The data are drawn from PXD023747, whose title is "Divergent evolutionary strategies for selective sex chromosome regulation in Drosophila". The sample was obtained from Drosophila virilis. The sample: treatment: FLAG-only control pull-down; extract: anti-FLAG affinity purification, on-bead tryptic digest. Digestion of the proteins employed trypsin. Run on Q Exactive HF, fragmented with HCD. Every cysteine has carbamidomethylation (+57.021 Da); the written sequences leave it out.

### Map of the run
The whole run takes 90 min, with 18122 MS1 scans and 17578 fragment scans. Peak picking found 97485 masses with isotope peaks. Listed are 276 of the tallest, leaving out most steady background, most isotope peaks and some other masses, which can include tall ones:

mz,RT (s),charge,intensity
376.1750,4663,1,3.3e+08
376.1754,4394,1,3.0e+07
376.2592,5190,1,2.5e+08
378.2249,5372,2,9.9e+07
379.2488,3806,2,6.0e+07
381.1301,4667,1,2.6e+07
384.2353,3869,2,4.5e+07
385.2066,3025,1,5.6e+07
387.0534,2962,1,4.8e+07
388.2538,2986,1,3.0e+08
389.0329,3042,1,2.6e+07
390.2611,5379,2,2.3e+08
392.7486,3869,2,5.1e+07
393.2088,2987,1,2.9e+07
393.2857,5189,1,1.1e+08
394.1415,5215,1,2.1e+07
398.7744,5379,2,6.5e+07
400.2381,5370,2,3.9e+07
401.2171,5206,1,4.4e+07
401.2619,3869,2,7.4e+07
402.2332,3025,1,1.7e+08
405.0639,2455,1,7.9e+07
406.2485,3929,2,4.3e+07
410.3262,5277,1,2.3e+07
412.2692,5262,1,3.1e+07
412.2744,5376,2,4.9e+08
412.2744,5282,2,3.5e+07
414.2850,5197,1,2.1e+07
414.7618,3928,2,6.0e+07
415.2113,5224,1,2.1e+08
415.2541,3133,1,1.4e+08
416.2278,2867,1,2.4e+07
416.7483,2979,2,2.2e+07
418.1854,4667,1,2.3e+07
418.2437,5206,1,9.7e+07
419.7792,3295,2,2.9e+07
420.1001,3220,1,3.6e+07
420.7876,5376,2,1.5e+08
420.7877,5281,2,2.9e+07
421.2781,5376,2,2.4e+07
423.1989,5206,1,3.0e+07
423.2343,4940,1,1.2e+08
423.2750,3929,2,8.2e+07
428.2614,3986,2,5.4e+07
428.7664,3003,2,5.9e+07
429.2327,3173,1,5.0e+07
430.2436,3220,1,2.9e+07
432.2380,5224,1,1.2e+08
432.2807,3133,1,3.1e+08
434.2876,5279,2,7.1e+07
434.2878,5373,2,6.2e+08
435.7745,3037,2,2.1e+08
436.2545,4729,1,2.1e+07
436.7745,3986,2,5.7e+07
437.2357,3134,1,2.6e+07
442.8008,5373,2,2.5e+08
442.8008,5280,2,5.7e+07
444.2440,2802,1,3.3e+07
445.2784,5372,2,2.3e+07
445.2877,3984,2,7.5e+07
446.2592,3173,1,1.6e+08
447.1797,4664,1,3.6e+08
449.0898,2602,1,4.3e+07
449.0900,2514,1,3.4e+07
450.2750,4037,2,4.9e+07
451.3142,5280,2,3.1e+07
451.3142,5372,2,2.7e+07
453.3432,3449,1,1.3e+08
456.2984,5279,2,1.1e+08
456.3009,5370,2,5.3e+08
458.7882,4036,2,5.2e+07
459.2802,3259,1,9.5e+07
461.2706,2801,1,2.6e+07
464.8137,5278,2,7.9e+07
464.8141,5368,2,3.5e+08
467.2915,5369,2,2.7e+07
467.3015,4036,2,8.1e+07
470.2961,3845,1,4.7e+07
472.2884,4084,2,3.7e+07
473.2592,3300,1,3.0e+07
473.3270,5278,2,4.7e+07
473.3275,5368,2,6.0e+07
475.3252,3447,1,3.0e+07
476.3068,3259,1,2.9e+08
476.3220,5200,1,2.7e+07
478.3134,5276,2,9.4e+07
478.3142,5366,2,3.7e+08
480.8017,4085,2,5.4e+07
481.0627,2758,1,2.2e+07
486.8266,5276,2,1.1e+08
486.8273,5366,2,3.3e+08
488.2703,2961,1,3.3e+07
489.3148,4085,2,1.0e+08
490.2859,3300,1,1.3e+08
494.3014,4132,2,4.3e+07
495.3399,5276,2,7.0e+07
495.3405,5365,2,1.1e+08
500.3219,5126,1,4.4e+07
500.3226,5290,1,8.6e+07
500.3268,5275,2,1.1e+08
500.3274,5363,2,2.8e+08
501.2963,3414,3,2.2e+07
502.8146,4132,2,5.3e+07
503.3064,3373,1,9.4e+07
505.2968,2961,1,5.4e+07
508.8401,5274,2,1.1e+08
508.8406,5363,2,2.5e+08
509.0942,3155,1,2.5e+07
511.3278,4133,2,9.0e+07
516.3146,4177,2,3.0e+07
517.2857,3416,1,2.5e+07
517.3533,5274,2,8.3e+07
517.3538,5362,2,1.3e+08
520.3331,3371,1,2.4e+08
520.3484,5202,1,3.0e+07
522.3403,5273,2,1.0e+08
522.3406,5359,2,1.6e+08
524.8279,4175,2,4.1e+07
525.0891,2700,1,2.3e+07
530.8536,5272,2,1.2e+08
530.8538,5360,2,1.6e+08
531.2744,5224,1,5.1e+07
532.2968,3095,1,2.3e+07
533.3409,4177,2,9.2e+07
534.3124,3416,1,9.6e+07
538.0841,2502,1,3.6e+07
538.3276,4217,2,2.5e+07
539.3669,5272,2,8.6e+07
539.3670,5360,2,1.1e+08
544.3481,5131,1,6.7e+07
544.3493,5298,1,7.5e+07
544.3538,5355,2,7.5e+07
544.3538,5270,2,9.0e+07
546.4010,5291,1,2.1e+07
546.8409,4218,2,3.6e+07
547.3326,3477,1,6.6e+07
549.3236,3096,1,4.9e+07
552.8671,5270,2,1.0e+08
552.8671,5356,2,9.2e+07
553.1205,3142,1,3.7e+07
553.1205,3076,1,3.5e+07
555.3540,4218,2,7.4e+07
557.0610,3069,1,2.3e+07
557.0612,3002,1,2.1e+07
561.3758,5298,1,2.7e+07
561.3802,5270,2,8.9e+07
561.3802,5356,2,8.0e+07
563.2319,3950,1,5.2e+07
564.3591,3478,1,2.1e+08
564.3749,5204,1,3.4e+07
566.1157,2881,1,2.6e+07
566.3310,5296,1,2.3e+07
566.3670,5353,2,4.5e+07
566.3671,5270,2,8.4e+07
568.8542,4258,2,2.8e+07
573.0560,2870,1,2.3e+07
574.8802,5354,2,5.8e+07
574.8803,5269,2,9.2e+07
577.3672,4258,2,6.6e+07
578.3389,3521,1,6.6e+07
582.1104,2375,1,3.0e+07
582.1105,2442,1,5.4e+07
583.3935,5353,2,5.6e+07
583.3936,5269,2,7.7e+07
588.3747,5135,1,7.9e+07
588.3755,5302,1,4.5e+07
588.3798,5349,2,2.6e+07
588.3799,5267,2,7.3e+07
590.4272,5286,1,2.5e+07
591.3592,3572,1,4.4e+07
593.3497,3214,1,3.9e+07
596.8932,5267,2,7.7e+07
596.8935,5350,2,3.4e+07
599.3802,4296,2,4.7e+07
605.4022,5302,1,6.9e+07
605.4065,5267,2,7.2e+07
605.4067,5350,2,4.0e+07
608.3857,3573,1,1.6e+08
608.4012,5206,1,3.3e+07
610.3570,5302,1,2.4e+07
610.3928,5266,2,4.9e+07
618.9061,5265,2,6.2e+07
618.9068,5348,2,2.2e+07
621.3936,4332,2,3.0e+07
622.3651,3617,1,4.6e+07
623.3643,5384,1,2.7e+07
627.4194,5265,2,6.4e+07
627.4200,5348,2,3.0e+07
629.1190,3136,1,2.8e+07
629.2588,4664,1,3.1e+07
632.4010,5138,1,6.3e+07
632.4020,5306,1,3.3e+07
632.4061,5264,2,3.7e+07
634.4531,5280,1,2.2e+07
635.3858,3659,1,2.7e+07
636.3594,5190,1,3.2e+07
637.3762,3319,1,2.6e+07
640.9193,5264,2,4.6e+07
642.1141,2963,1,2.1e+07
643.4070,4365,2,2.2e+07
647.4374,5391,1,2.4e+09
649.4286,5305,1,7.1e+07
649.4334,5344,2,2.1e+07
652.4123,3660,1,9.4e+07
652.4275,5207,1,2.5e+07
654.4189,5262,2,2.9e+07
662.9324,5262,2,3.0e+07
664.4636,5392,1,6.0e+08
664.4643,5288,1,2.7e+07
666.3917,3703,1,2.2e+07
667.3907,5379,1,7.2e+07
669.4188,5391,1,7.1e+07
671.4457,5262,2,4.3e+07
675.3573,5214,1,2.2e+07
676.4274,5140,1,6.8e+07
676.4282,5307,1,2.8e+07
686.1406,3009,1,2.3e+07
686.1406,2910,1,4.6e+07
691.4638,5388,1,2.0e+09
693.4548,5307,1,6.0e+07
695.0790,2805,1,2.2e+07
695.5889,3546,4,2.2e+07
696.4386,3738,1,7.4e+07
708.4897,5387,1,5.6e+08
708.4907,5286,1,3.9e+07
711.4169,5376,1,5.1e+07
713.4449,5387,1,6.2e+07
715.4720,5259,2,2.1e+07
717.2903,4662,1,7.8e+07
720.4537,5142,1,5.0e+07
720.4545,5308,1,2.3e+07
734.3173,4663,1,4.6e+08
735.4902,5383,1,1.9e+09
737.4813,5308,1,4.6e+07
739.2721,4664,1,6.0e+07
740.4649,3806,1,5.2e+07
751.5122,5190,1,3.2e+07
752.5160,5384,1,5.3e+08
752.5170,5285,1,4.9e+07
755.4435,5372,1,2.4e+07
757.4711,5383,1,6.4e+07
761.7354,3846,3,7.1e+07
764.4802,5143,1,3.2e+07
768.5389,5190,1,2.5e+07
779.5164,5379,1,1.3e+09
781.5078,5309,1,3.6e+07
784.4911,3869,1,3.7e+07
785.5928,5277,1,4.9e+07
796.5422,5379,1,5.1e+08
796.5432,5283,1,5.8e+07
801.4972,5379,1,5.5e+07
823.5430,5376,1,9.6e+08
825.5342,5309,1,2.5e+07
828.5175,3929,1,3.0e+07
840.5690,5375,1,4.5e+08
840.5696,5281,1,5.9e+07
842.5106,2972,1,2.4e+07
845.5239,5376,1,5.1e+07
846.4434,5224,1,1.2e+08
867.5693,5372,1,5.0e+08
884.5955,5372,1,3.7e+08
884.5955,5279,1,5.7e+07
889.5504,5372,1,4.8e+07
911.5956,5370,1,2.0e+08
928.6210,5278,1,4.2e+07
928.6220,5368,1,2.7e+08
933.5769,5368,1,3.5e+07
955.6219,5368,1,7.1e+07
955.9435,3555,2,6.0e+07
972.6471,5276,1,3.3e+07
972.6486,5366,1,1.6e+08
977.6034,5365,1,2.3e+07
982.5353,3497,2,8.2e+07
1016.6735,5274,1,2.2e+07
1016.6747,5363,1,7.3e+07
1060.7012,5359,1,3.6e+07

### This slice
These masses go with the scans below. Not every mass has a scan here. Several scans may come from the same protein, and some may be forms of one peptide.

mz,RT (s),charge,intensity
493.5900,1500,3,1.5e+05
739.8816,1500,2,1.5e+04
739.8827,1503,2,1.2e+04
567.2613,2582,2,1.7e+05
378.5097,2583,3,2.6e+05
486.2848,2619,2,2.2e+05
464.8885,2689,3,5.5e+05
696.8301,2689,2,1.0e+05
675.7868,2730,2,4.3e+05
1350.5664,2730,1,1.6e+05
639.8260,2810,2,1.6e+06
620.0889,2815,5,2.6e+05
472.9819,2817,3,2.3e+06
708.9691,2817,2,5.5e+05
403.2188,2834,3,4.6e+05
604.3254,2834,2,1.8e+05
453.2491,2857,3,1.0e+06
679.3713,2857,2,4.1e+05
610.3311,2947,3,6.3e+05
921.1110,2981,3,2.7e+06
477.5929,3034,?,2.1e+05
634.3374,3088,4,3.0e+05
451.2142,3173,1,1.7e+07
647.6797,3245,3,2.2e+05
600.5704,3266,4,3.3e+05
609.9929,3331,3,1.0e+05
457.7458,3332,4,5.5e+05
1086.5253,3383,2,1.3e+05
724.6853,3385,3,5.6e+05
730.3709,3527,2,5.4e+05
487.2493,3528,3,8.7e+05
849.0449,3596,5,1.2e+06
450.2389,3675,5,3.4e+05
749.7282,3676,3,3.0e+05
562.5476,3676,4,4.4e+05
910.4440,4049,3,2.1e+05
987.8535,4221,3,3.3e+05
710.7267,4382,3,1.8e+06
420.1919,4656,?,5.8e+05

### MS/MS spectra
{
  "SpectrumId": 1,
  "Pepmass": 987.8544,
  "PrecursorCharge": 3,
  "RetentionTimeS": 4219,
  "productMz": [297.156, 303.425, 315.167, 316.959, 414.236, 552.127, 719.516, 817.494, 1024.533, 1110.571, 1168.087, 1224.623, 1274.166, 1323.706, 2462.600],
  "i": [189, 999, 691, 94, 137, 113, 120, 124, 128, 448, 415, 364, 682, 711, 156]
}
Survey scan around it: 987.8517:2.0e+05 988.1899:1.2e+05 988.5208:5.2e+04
Top candidate: NSIVVIDATPFRQWYESHYVLPLGR as its M+1 isotope
Assignment confidence: 0.90
Peak assignments:
1323.706 → y22²⁺
315.167 → b3
1274.166 → y21²⁺
1110.571 → y18²⁺
1168.087 → y19²⁺
1224.623 → y20²⁺
297.156 → b3-H2O
414.236 → b4
1024.533 → y16²⁺
817.494 → y7

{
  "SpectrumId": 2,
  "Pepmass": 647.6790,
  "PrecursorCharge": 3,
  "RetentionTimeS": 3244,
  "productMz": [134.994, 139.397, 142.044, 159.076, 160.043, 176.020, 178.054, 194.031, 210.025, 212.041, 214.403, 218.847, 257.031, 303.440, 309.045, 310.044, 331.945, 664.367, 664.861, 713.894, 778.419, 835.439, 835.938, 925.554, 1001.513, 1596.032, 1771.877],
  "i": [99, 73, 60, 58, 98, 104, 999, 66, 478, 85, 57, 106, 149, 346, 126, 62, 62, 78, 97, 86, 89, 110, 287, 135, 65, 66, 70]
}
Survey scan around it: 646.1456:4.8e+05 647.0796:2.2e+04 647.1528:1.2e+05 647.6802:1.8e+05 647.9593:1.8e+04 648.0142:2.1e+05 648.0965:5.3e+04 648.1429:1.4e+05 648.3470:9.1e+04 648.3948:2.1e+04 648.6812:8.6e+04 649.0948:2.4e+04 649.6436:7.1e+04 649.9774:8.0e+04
Top candidate: SAINEVVTRECTIHLAK
Assignment confidence: 0.90
Peak assignments:
835.439 → y14²⁺
778.419 → y13²⁺
713.894 → y12²⁺
664.367 → y11²⁺
159.076 → b2

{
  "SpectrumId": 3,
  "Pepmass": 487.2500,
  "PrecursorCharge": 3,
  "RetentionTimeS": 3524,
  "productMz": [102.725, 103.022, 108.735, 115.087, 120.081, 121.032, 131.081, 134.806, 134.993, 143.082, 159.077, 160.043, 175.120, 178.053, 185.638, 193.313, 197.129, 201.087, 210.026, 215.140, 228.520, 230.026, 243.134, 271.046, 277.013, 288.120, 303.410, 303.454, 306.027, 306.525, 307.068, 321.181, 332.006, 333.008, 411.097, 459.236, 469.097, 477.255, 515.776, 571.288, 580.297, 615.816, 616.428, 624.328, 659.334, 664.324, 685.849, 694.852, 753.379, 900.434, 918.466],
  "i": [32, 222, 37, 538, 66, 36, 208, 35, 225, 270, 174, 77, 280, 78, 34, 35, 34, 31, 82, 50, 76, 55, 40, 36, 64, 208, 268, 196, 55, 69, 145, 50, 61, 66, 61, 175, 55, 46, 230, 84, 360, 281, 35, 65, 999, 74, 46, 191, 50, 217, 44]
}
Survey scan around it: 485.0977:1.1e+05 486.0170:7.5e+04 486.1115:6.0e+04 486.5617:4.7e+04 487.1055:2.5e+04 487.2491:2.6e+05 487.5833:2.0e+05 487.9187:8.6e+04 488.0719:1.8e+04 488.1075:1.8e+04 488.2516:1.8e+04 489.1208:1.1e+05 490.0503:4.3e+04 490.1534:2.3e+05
Top candidate: AASAEIFEFYRR
Assignment confidence: 0.99
Peak assignments:
659.334 → y10²⁺
115.087 → a2
580.297 → y8²⁺
615.816 → y9²⁺
175.120 → y1
143.082 → b2
515.776 → y7²⁺
900.434 → y6-NH3
288.120 → internal-SAE
131.081 → internal-AS-CO
694.852 → y11²⁺
459.236 → y6²⁺
159.077 → internal-AS
571.288 → y8-H2O²⁺
120.081 → imm. F
624.328 → y4-NH3
321.181 → y4²⁺
215.140 → internal-EI-CO
753.379 → y5-NH3
685.849 → y11-H2O²⁺
477.255 → y3-NH3
243.134 → internal-EI
201.087 → internal-AE

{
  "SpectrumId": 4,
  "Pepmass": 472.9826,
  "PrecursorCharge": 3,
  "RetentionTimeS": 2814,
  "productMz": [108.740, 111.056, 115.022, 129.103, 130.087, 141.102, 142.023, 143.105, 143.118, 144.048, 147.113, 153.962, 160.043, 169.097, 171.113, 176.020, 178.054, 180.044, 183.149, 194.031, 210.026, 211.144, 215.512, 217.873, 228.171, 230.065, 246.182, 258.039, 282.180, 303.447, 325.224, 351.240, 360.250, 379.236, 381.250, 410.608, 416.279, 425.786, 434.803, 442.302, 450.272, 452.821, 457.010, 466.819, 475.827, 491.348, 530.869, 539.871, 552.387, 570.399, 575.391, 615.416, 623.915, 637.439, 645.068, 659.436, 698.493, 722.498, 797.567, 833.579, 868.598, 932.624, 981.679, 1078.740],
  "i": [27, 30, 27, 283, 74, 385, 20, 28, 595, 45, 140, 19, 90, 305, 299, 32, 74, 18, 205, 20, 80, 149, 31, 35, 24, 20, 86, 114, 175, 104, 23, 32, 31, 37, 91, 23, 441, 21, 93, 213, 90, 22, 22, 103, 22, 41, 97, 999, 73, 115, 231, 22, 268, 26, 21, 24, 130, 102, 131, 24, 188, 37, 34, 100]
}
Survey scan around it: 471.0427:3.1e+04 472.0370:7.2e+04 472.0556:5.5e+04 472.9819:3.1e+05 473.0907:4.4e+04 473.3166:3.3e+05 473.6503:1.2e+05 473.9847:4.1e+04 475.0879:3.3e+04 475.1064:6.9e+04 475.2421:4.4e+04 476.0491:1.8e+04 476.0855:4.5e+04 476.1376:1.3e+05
Top candidate: VAPAPLAVKKPVVK
Assignment confidence: 0.99
Peak assignments:
539.871 → y10²⁺
143.118 → a2
416.279 → y12³⁺
141.102 → internal-AP-CO
169.097 → internal-AP
171.113 → b2
129.103 → y1-H2O
623.915 → y12²⁺
575.391 → y11²⁺
442.302 → y4
183.149 → internal-PL-CO
868.598 → y8
282.180 → internal-APL
211.144 → internal-PL
147.113 → y1
797.567 → y7
698.493 → y6
570.399 → y5
1078.740 → y10
434.803 → y8²⁺
381.250 → internal-PLAV
450.272 → internal-PAPLA
246.182 → y2
130.087 → y1-NH3
491.348 → y9²⁺
379.236 → internal-PAPL
981.679 → y9
637.439 → internal-PLAVKK
659.436 → y13²⁺
228.171 → y2-H2O
325.224 → internal-KPV

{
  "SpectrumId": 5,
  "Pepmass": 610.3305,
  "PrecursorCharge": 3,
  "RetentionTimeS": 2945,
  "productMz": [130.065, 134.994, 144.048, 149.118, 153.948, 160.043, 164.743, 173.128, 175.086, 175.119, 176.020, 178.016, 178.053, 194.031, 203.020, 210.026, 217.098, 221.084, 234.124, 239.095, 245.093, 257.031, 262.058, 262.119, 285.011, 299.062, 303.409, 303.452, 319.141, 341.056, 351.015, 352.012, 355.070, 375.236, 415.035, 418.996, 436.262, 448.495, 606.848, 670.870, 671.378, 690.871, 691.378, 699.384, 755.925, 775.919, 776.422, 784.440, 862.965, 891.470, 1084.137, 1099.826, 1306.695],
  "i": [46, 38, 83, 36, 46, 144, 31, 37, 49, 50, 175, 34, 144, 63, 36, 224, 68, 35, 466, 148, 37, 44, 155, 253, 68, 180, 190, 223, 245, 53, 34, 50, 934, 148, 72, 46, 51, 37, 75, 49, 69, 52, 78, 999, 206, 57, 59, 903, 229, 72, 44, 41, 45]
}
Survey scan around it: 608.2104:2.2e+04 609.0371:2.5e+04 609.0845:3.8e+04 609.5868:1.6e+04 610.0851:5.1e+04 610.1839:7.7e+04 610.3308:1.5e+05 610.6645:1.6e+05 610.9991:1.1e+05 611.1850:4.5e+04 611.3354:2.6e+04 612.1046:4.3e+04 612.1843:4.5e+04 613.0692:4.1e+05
Top candidate: NFGIGQNVQPKRDLSR
Assignment confidence: 0.99
Peak assignments:
699.384 → y12²⁺
784.440 → y14²⁺
234.124 → a2
262.119 → b2
319.141 → b3
755.925 → y13²⁺
375.236 → y3
691.378 → y12-NH3²⁺+i
606.848 → y10²⁺
690.871 → y12-NH3²⁺
436.262 → y7²⁺
175.119 → y1
670.870 → y11²⁺
245.093 → b2-NH3

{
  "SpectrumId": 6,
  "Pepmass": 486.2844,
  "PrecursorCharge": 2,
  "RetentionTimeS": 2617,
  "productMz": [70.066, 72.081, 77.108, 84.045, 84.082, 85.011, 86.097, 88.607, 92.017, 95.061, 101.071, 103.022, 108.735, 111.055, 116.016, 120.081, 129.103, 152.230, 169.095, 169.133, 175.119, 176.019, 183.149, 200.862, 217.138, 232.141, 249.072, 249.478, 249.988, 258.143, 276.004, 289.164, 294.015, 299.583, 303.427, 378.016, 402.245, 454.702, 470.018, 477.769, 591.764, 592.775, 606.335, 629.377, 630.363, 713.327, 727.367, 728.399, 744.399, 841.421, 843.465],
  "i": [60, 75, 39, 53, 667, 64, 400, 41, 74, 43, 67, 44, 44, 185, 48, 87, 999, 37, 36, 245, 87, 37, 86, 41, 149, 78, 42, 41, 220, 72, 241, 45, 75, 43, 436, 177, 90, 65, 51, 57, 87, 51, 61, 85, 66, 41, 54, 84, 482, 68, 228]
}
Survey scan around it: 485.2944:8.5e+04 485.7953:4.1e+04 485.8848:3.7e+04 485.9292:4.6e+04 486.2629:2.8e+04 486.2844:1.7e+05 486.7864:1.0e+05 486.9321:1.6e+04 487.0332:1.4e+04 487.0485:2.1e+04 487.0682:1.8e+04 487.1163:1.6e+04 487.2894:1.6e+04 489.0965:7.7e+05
Top candidate: KVDNILNR
Assignment confidence: 0.99
Peak assignments:
84.082 → imm. K-NH3
744.399 → y6
86.097 → imm. L/I
843.465 → y7
402.245 → y3
175.119 → y1
629.377 → y5
72.081 → imm. V
477.769 → p-NH3²⁺
727.367 → y6-NH3
289.164 → y2

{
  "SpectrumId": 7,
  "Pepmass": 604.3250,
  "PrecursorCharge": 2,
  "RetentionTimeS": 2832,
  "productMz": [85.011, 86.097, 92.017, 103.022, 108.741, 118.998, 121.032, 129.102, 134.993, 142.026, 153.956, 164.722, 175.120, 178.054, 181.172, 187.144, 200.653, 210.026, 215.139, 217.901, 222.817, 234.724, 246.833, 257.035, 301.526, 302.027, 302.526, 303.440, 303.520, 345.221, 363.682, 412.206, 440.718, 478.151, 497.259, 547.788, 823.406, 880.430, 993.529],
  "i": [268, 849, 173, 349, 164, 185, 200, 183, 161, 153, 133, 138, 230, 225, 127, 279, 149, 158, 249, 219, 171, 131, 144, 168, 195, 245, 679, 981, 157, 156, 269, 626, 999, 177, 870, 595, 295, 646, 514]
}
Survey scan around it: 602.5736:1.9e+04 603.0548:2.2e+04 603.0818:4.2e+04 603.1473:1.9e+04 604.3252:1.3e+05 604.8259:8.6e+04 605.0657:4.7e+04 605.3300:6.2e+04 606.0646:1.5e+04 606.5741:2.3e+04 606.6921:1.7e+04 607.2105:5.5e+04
Top candidate: ITLGPHEDVAR
Assignment confidence: 0.99
Peak assignments:
440.718 → y8²⁺
497.259 → y9²⁺
86.097 → imm. L/I
880.430 → y8
412.206 → y7²⁺
547.788 → y10²⁺
993.529 → y9
823.406 → y7
187.144 → a2
363.682 → y6²⁺
215.139 → b2
175.120 → y1
345.221 → y3

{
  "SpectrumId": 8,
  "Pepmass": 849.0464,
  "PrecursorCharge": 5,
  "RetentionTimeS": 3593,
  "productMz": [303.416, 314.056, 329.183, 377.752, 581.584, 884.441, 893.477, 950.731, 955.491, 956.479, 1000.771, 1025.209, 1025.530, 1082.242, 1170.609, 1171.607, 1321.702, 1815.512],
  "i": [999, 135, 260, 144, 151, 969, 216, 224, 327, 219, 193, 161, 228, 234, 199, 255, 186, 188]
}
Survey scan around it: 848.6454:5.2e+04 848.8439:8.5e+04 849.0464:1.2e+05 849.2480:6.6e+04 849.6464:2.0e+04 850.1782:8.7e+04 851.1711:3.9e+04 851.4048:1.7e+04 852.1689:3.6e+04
Top candidate: LQSIYNNYGLPLRPGYHVELQTGPSATVSKAPGSQSPSPK as its M+2 isotope
Assignment confidence: 0.55
Peak assignments:
884.441 → y9
955.491 → y10
329.183 → b3
1171.607 → y12+i
956.479 → y20²⁺
1170.609 → y12
1025.209 → y30³⁺

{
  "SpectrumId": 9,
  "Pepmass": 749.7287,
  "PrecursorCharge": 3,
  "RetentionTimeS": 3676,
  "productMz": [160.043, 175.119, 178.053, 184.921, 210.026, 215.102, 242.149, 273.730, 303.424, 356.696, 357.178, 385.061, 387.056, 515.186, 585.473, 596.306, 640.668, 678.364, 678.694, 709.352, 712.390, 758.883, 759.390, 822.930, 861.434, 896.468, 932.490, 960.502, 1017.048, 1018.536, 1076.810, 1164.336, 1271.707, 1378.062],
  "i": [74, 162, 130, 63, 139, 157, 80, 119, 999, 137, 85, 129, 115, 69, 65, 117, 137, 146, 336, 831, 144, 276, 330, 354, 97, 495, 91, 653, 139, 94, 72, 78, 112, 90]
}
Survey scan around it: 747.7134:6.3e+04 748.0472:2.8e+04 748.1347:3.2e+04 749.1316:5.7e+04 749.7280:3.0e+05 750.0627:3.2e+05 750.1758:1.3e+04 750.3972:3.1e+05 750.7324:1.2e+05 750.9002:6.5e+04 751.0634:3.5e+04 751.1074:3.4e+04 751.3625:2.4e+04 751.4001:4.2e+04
Top candidate: VDLGAFKVPEHLNDAYFRR
Assignment confidence: 0.99
Peak assignments:
709.352 → y11²⁺
960.502 → y16²⁺
896.468 → y14²⁺
822.930 → y13²⁺
678.694 → y17³⁺+i
759.390 → b14-H2O²⁺
758.883 → y12²⁺
175.119 → y1
215.102 → b2
678.364 → y17³⁺
712.390 → y5
1017.048 → y17²⁺
640.668 → y16³⁺
356.696 → y5²⁺
596.306 → y9²⁺
357.178 → internal-DLGA
242.149 → internal-LGA

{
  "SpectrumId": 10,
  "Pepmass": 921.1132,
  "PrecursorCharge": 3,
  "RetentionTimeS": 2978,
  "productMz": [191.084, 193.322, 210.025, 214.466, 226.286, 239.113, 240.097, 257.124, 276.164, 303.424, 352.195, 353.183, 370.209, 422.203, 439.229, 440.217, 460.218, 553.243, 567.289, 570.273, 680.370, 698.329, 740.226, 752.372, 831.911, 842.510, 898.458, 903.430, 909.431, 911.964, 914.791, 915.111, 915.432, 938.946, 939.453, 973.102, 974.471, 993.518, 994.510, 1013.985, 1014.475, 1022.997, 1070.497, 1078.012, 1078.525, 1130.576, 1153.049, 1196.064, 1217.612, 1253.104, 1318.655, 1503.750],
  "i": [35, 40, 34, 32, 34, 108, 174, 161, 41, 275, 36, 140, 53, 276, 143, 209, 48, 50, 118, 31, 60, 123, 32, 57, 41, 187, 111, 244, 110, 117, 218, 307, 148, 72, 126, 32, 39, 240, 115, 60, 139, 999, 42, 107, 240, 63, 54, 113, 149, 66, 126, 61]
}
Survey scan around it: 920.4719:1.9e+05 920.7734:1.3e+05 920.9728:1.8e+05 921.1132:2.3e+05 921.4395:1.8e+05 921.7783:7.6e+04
Top candidate: QQLSMQPAAGSSAGQTSHGQQIQYTR as its M+1 isotope
Assignment confidence: 0.99
Peak assignments:
1022.997 → y20²⁺
915.111 → p-NH3³⁺
422.203 → y3-NH3
903.430 → y17²⁺
993.518 → y8
1078.525 → y21-NH3²⁺
440.217 → b4-NH3
240.097 → b2-NH3
257.124 → b2
1217.612 → y10
439.229 → y3
353.183 → b3-NH3
1014.475 → y20-NH3²⁺
1318.655 → y11
939.453 → y18²⁺+i
698.329 → b6-H2O
567.289 → y4
1196.064 → y23²⁺
239.113 → b2-H2O
1078.012 → y21-H2O²⁺
938.946 → y18²⁺
1130.576 → y9
1503.750 → y13
1013.985 → y20-H2O²⁺
680.370 → y5
752.372 → y13²⁺
1153.049 → b23-NH3²⁺
370.209 → b3
276.164 → y2
974.471 → y19²⁺
352.195 → b3-H2O
570.273 → b5-H2O

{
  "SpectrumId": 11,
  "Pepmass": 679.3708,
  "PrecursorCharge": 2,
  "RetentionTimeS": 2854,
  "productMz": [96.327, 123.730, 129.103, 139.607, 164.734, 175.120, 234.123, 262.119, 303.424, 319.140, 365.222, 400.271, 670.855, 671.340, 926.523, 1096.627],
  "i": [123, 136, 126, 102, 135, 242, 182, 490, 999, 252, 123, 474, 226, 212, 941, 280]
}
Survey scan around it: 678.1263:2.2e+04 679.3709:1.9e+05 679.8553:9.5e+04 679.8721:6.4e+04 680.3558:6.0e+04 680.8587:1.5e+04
Against scan 5, the neutral mass is about 471.24 Da lighter. Recurring here: that scan's b2, b3 and y1.
Top candidate: NFGIGQNVQPKR
Assignment confidence: 0.90
Peak assignments:
926.523 → y8
262.119 → b2
400.271 → y3
1096.627 → y10
319.140 → b3
175.120 → y1
670.855 → p-NH3²⁺
234.123 → a2

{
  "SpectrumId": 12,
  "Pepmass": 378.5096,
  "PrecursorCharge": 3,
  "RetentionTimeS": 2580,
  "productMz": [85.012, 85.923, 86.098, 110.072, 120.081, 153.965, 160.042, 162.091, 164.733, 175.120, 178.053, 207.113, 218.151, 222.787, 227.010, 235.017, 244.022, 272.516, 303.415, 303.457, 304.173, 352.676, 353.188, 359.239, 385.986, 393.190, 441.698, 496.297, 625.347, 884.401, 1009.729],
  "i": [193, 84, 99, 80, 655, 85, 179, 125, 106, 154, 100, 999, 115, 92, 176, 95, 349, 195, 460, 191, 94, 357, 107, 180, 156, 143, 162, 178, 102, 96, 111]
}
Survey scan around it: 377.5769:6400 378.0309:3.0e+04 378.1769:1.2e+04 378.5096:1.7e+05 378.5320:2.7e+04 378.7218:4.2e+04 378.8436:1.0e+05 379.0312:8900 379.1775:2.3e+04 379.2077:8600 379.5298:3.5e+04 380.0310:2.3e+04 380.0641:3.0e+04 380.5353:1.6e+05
Top candidate: SFNCEHALR
Assignment confidence: 0.90
Peak assignments:
207.113 → a2
120.081 → imm. F
359.239 → y3
496.297 → y4
441.698 → y7-NH3²⁺
175.120 → y1
393.190 → y6²⁺
625.347 → y5
86.098 → imm. L/I
304.173 → y5-H2O²⁺
110.072 → imm. H

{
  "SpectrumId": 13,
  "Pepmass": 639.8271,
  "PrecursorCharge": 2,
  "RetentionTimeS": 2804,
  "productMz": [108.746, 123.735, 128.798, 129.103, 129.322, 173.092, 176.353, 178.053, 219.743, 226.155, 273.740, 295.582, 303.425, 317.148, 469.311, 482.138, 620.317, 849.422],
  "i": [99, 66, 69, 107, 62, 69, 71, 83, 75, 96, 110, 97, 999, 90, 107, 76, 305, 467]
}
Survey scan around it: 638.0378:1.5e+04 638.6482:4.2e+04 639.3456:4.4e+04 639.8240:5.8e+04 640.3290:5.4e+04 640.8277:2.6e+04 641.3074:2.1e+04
Top candidate: ATGSITQGYAPGR
Assignment confidence: 0.90
Peak assignments:
849.422 → y8
620.317 → y6
317.148 → b4
173.092 → b2

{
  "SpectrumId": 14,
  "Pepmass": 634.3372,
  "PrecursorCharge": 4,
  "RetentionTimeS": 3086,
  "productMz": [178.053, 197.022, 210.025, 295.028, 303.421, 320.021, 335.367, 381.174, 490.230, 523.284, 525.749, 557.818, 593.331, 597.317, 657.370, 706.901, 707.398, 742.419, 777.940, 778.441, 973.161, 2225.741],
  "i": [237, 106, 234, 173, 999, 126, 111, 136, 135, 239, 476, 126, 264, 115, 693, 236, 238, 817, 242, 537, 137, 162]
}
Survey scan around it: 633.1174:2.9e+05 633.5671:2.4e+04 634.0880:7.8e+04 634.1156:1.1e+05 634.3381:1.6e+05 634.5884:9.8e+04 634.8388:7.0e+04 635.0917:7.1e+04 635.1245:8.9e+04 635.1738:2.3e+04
Top candidate: PPASAVNNNNAAVQAAAAERAEKLR as its M+1 isotope
Assignment confidence: 0.90
Peak assignments:
742.419 → y14²⁺
657.370 → y12²⁺
778.441 → y15²⁺+i
593.331 → y11²⁺
777.940 → y15²⁺
523.284 → b6
707.398 → y13²⁺+i
706.901 → y13²⁺
557.818 → y10²⁺

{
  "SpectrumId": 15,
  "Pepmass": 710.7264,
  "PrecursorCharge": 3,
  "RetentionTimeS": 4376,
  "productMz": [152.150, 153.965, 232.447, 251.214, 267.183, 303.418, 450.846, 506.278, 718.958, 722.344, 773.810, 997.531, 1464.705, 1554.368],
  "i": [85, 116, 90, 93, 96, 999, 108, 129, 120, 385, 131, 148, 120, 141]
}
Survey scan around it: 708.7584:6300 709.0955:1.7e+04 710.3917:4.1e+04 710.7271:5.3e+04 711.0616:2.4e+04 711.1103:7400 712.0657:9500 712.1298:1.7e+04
Top candidate: EAAIRDVLELALLSEAYPR as its M+1 isotope
Assignment confidence: 0.60
Peak assignments:
722.344 → y6
997.531 → b9
506.278 → y4

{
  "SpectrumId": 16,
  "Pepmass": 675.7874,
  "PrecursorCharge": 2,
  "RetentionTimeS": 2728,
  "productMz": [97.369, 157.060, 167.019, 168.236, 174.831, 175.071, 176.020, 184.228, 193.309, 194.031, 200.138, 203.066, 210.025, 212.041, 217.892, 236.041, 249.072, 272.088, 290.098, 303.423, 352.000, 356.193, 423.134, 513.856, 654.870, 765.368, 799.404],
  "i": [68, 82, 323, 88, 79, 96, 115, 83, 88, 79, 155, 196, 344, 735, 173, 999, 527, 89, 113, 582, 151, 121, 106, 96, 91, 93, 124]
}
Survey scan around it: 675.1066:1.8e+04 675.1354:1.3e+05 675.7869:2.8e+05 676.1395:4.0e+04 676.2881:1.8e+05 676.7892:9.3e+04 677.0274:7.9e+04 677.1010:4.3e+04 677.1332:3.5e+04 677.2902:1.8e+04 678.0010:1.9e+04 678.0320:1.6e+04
Top candidate: NLQTENVESSDD
Assignment confidence: 0.90
Peak assignments:
249.072 → y2
200.138 → a2
799.404 → b7
356.193 → b3
423.134 → y4

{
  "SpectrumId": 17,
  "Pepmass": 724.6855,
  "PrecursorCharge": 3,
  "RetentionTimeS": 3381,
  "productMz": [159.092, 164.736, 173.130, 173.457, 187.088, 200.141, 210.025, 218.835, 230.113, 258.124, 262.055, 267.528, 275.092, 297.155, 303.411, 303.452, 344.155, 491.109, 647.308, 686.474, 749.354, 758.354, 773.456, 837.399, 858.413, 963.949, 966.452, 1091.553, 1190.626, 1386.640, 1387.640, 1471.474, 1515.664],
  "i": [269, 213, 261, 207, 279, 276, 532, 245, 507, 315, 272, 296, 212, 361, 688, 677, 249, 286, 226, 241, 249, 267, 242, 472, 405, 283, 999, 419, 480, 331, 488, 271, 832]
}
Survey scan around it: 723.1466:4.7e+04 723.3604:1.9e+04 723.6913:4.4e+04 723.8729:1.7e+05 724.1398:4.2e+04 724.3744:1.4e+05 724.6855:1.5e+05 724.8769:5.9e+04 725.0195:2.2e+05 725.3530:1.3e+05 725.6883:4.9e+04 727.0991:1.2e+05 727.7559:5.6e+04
Top candidate: TQNLSIEGSYLECNYRPK
Assignment confidence: 0.90
Peak assignments:
966.452 → y7
1515.664 → y12
230.113 → b2
1387.640 → y11+i
837.399 → y6
858.413 → y14²⁺
1386.640 → y11
758.354 → y12²⁺
749.354 → y12-H2O²⁺
344.155 → b3

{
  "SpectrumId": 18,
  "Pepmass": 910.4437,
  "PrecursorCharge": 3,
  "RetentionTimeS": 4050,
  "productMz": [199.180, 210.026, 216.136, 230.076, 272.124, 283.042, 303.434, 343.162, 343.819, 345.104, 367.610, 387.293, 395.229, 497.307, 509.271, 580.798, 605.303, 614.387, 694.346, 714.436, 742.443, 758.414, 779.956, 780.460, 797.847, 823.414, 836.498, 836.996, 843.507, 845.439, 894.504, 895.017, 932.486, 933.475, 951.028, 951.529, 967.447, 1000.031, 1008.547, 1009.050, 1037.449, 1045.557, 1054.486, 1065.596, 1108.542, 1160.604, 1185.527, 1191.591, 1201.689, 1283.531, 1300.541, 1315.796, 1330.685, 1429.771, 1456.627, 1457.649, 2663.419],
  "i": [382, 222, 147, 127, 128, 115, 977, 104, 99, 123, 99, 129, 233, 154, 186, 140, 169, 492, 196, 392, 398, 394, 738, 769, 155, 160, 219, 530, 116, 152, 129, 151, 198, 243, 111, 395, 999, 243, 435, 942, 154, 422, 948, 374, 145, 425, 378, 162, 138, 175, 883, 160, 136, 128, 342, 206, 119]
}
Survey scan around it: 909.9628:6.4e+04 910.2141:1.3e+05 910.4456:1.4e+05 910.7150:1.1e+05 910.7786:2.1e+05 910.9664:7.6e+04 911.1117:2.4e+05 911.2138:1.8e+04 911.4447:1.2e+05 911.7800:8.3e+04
Top candidate: SVSKLVQTMEGLGVDMSGSENANFTK
Assignment confidence: 0.99
Peak assignments:
967.447 → y9
1054.486 → y10
1300.541 → y12
614.387 → b6
1160.604 → b11
742.443 → b7
1185.527 → y11
1456.627 → y14
395.229 → y3
694.346 → y6
509.271 → y4
1283.531 → y12-NH3
497.307 → b5-H2O
1037.449 → y10-NH3
580.798 → b11²⁺
1330.685 → b13
272.124 → internal-GVD
1429.771 → b14
843.507 → b8

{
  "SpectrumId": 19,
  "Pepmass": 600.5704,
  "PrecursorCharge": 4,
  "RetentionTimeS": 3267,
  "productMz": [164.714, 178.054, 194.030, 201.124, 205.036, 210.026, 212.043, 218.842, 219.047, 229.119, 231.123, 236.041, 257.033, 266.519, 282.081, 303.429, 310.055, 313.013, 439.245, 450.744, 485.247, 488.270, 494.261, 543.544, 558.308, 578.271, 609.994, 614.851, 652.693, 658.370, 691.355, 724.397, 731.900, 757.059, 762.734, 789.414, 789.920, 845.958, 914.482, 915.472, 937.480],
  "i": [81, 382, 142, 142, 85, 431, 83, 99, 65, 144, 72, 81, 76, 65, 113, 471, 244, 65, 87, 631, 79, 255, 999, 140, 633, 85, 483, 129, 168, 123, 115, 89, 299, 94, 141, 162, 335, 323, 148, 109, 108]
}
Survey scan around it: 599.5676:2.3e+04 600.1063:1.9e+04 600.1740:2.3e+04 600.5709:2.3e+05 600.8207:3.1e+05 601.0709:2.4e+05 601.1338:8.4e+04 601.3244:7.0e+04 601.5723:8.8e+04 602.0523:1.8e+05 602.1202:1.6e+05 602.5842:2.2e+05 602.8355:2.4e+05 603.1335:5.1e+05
Top candidate: LDSQKHIDFSLKSPFGGGRPGR
Assignment confidence: 0.99
Peak assignments:
494.261 → y10²⁺
558.308 → y11²⁺
450.744 → y9²⁺
609.994 → y17³⁺
789.920 → b14-H2O²⁺
845.958 → y16²⁺
731.900 → y14²⁺
488.270 → y14³⁺
652.693 → y18³⁺
789.414 → y15²⁺
914.482 → y17²⁺
229.119 → b2
201.124 → a2
762.734 → y21³⁺
543.544 → y20⁴⁺
614.851 → y12²⁺
658.370 → y13²⁺
691.355 → b6-H2O
937.480 → b8
724.397 → y20³⁺
439.245 → y13³⁺

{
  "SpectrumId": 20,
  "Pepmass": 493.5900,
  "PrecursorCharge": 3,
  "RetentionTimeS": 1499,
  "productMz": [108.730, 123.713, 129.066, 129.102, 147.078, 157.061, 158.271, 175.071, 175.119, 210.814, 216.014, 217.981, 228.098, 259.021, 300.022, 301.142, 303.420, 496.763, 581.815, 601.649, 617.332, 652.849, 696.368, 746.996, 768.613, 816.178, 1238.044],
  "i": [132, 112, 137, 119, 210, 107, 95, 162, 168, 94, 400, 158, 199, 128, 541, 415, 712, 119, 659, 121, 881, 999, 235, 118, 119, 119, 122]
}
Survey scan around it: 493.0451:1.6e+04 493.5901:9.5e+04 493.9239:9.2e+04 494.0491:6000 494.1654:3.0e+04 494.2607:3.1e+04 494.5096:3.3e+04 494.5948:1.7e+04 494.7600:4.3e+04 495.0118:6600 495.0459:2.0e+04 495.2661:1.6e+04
Top candidate: SSAAGLESEKSTRR
Assignment confidence: 0.90
Peak assignments:
652.849 → y12²⁺
617.332 → y11²⁺
581.815 → y10²⁺
696.368 → y13²⁺
147.078 → a2
228.098 → b3-H2O
175.119 → y1
175.071 → b2
129.066 → internal-AG
496.763 → y8²⁺
157.061 → b2-H2O

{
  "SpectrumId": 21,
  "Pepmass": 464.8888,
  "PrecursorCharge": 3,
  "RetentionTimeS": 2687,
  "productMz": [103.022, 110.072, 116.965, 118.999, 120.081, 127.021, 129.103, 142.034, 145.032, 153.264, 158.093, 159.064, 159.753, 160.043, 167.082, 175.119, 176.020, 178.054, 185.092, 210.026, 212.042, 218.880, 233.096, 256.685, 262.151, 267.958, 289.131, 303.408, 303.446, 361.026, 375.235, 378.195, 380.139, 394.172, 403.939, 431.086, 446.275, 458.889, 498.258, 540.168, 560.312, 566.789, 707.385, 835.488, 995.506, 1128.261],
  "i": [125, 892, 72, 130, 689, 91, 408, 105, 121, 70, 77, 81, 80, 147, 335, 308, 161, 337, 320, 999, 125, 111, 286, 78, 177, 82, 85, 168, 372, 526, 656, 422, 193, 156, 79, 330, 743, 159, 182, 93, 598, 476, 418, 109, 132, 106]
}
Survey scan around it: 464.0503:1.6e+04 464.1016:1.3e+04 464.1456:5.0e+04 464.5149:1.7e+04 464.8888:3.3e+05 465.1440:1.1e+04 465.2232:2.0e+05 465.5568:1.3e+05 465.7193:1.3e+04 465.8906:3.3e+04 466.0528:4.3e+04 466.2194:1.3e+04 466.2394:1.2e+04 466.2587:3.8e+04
Top candidate: EMHCKFNALSR
Assignment confidence: 0.99
Peak assignments:
110.072 → imm. H
446.275 → y4
120.081 → imm. F
375.235 → y3
560.312 → y5
566.789 → y9²⁺
378.195 → y9³⁺
707.385 → y6
175.119 → y1
233.096 → a2
380.139 → b3-H2O
498.258 → y8²⁺
262.151 → y2
458.889 → p-H2O³⁺
995.506 → y8
835.488 → y7
540.168 → b4-H2O
289.131 → internal-CK
158.093 → y1-NH3

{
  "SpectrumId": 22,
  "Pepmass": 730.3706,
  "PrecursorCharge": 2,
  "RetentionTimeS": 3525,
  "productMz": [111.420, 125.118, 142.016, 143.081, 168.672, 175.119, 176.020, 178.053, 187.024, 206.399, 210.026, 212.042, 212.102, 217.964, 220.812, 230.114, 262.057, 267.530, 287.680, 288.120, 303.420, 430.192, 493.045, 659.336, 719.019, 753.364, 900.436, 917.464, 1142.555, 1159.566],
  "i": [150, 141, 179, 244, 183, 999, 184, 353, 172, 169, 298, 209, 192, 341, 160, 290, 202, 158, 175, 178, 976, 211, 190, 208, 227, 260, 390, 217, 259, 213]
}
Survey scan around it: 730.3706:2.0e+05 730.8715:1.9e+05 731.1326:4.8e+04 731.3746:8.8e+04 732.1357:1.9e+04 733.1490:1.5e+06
The same neutral mass as scan 3, at another charge and at about the same time. The peaks in common include that scan's b2, y1 and y10²⁺.
Top candidate: AASAEIFEFYRR
Assignment confidence: 0.90
Peak assignments:
175.119 → y1
900.436 → y6-NH3
230.114 → b3
753.364 → y5-NH3
1142.555 → y8-NH3
143.081 → b2
917.464 → y6
430.192 → b5
659.336 → y10²⁺
212.102 → b3-H2O
288.120 → internal-SAE

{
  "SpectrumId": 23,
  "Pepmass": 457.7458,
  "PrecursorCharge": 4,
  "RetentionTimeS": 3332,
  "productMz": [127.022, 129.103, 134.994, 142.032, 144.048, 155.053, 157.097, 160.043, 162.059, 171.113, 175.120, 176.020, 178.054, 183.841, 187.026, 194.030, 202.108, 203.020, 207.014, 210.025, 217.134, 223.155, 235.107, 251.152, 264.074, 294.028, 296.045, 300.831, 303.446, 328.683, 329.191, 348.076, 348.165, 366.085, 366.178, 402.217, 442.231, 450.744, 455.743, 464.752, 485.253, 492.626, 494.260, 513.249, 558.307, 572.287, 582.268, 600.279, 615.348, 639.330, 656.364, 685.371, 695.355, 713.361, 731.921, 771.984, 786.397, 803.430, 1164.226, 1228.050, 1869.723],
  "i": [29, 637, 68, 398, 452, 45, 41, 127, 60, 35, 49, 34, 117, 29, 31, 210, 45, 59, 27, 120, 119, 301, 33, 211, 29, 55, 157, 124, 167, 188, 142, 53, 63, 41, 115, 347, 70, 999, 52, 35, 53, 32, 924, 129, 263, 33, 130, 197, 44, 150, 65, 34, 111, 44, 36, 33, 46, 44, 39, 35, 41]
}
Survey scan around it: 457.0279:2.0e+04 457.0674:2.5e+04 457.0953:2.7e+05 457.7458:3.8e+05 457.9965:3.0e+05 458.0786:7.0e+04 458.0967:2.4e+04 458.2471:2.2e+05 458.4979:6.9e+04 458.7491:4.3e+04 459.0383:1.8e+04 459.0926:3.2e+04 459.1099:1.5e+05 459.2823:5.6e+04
Against scan 19, the neutral mass is about 571.30 Da lighter. The peaks in common include that scan's y9²⁺, y10²⁺ and y11²⁺. Shifted by that mass: that scan's b8 to 366.178 (b3 here).
Top candidate: HIDFSLKSPFGGGRPGR
Assignment confidence: 0.99
Peak assignments:
450.744 → y9²⁺
494.260 → y10²⁺
402.217 → y8²⁺
223.155 → a2
558.307 → y11²⁺
251.152 → b2
600.279 → b5
328.683 → y7²⁺
639.330 → y7-NH3
329.191 → y3
582.268 → b5-H2O
513.249 → b4
300.831 → y9³⁺
366.178 → b3
695.355 → b6-H2O
442.231 → y9-NH3²⁺
656.364 → y7
348.165 → b3-H2O
485.253 → y10-H2O²⁺
455.743 → b8-H2O²⁺
175.120 → y1
786.397 → y8-NH3
713.361 → b6
803.430 → y8
464.752 → b8²⁺
685.371 → a6
572.287 → a5
235.107 → internal-FS

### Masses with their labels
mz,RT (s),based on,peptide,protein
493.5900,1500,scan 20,SSAAGLESEKSTRR,Uncharacterized protein (B4M5U9)
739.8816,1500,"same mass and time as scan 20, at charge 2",SSAAGLESEKSTRR,Uncharacterized protein (B4M5U9)
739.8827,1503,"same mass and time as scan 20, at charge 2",SSAAGLESEKSTRR,Uncharacterized protein (B4M5U9)
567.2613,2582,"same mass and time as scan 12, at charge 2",SFNCEHALR,Serine-rich adhesin for platelets (B4LZT5)
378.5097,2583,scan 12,SFNCEHALR,Serine-rich adhesin for platelets (B4LZT5)
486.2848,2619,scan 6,KVDNILNR,Nucleolar GTP-binding protein 1 (B4LN40)
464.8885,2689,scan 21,EMHCKFNALSR,Exoribonuclease phosphorolytic domain-containing protein (B4LWE8)
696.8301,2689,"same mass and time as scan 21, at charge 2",EMHCKFNALSR,Exoribonuclease phosphorolytic domain-containing protein (B4LWE8)
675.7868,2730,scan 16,NLQTENVESSDD,Dvir\RpL31
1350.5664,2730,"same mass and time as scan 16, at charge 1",NLQTENVESSDD,Dvir\RpL31
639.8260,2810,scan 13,ATGSITQGYAPGR,G protein pathway suppressor 2 (B4MFB1)
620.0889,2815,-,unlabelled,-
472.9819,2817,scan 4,VAPAPLAVKKPVVK,60S ribosomal protein L7a (B4M825)
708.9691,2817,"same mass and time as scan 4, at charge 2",VAPAPLAVKKPVVK,60S ribosomal protein L7a (B4M825)
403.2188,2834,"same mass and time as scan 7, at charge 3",ITLGPHEDVAR,Serine-rich adhesin for platelets (B4LZT5)
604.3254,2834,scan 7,ITLGPHEDVAR,Serine-rich adhesin for platelets (B4LZT5)
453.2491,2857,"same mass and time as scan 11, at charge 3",NFGIGQNVQPKR,60S ribosomal protein L7a (B4M825)
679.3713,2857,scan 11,NFGIGQNVQPKR,60S ribosomal protein L7a (B4M825)
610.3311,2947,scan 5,NFGIGQNVQPKRDLSR,60S ribosomal protein L7a (B4M825)
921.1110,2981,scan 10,QQLSMQPAAGSSAGQTSHGQQIQYTR as its M+1 isotope,G protein pathway suppressor 2 (B4MFB1)
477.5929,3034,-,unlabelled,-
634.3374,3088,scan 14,PPASAVNNNNAAVQAAAAERAEKLR as its M+1 isotope,G protein pathway suppressor 2 (B4MFB1)
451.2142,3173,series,"probably a PEG-type polymer or detergent, one of a series with steps of C2H4O",-
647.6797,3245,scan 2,SAINEVVTRECTIHLAK,Dvir\RpL31
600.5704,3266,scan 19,LDSQKHIDFSLKSPFGGGRPGR,Small ribosomal subunit protein uS4 (B4LI64)
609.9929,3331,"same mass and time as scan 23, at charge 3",HIDFSLKSPFGGGRPGR,Small ribosomal subunit protein uS4 (B4LI64)
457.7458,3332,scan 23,HIDFSLKSPFGGGRPGR,Small ribosomal subunit protein uS4 (B4LI64)
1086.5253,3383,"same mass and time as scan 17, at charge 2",TQNLSIEGSYLECNYRPK,Exoribonuclease phosphorolytic domain-containing protein (B4LWE8)
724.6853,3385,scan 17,TQNLSIEGSYLECNYRPK,Exoribonuclease phosphorolytic domain-containing protein (B4LWE8)
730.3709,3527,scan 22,AASAEIFEFYRR,Exoribonuclease phosphorolytic domain-containing protein (B4LWE8)
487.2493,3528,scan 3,AASAEIFEFYRR,Exoribonuclease phosphorolytic domain-containing protein (B4LWE8)
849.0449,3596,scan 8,LQSIYNNYGLPLRPGYHVELQTGPSATVSKAPGSQSPSPK as its M+2 isotope (uncertain),"G protein pathway suppressor 2 (B4MFB1), if the peptide is right"
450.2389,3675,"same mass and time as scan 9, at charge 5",VDLGAFKVPEHLNDAYFRR,Large ribosomal subunit protein eL6 (B4M101)
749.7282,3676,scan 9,VDLGAFKVPEHLNDAYFRR,Large ribosomal subunit protein eL6 (B4M101)
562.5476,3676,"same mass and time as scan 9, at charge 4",VDLGAFKVPEHLNDAYFRR,Large ribosomal subunit protein eL6 (B4M101)
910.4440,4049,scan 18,SVSKLVQTMEGLGVDMSGSENANFTK,Nucleolar GTP-binding protein 1 (B4LN40)
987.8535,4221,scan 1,NSIVVIDATPFRQWYESHYVLPLGR as its M+1 isotope,40S ribosomal protein S8 (B4M5R4)
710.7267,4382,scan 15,EAAIRDVLELALLSEAYPR as its M+1 isotope (uncertain),"Exoribonuclease phosphorolytic domain-containing protein (B4LWE8), if the peptide is right"
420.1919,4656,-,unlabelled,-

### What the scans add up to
- Scans 2 and 16: 2 peptides of Large ribosomal subunit protein eL31 (Dvir\RpL31, B4LJ22). These scans cover residues 12-28 and 113-124 of its 124 residues.
- Scans 3, 17, 21 and 22: 3 peptides of Exoribonuclease phosphorolytic domain-containing protein (Dvir\GJ23674, B4LWE8). These scans cover residues 16-26, 52-69 and 201-212 of its 240 residues. Scan 15 may belong here too.
- Scans 4, 5 and 11: 3 peptides of 60S ribosomal protein L7a (Dvir\GJ16679, B4M825). These scans cover residues 17-30 and 43-58 of its 271 residues.
- Scans 6 and 18: 2 peptides of Nucleolar GTP-binding protein 1 (Dvir\GJ21086, B4LN40). These scans cover residues 353-360 and 523-548 of its 652 residues.
- Scans 7 and 12: 2 peptides of Serine-rich adhesin for platelets (Dvir\GJ22644, B4LZT5). These scans cover residues 465-473 and 762-772 of its 839 residues.
- Scans 10, 13 and 14: 3 peptides of G protein pathway suppressor 2 (Dvir\GJ15122, B4MFB1). These scans cover residues 2-26, 366-378 and 390-415 of its 418 residues. Scan 8 may belong here too.
- Scans 19 and 23: 2 peptides of Small ribosomal subunit protein uS4 (Dvir\GJ13353, B4LI64). These scans cover residues 152-173 of its 195 residues.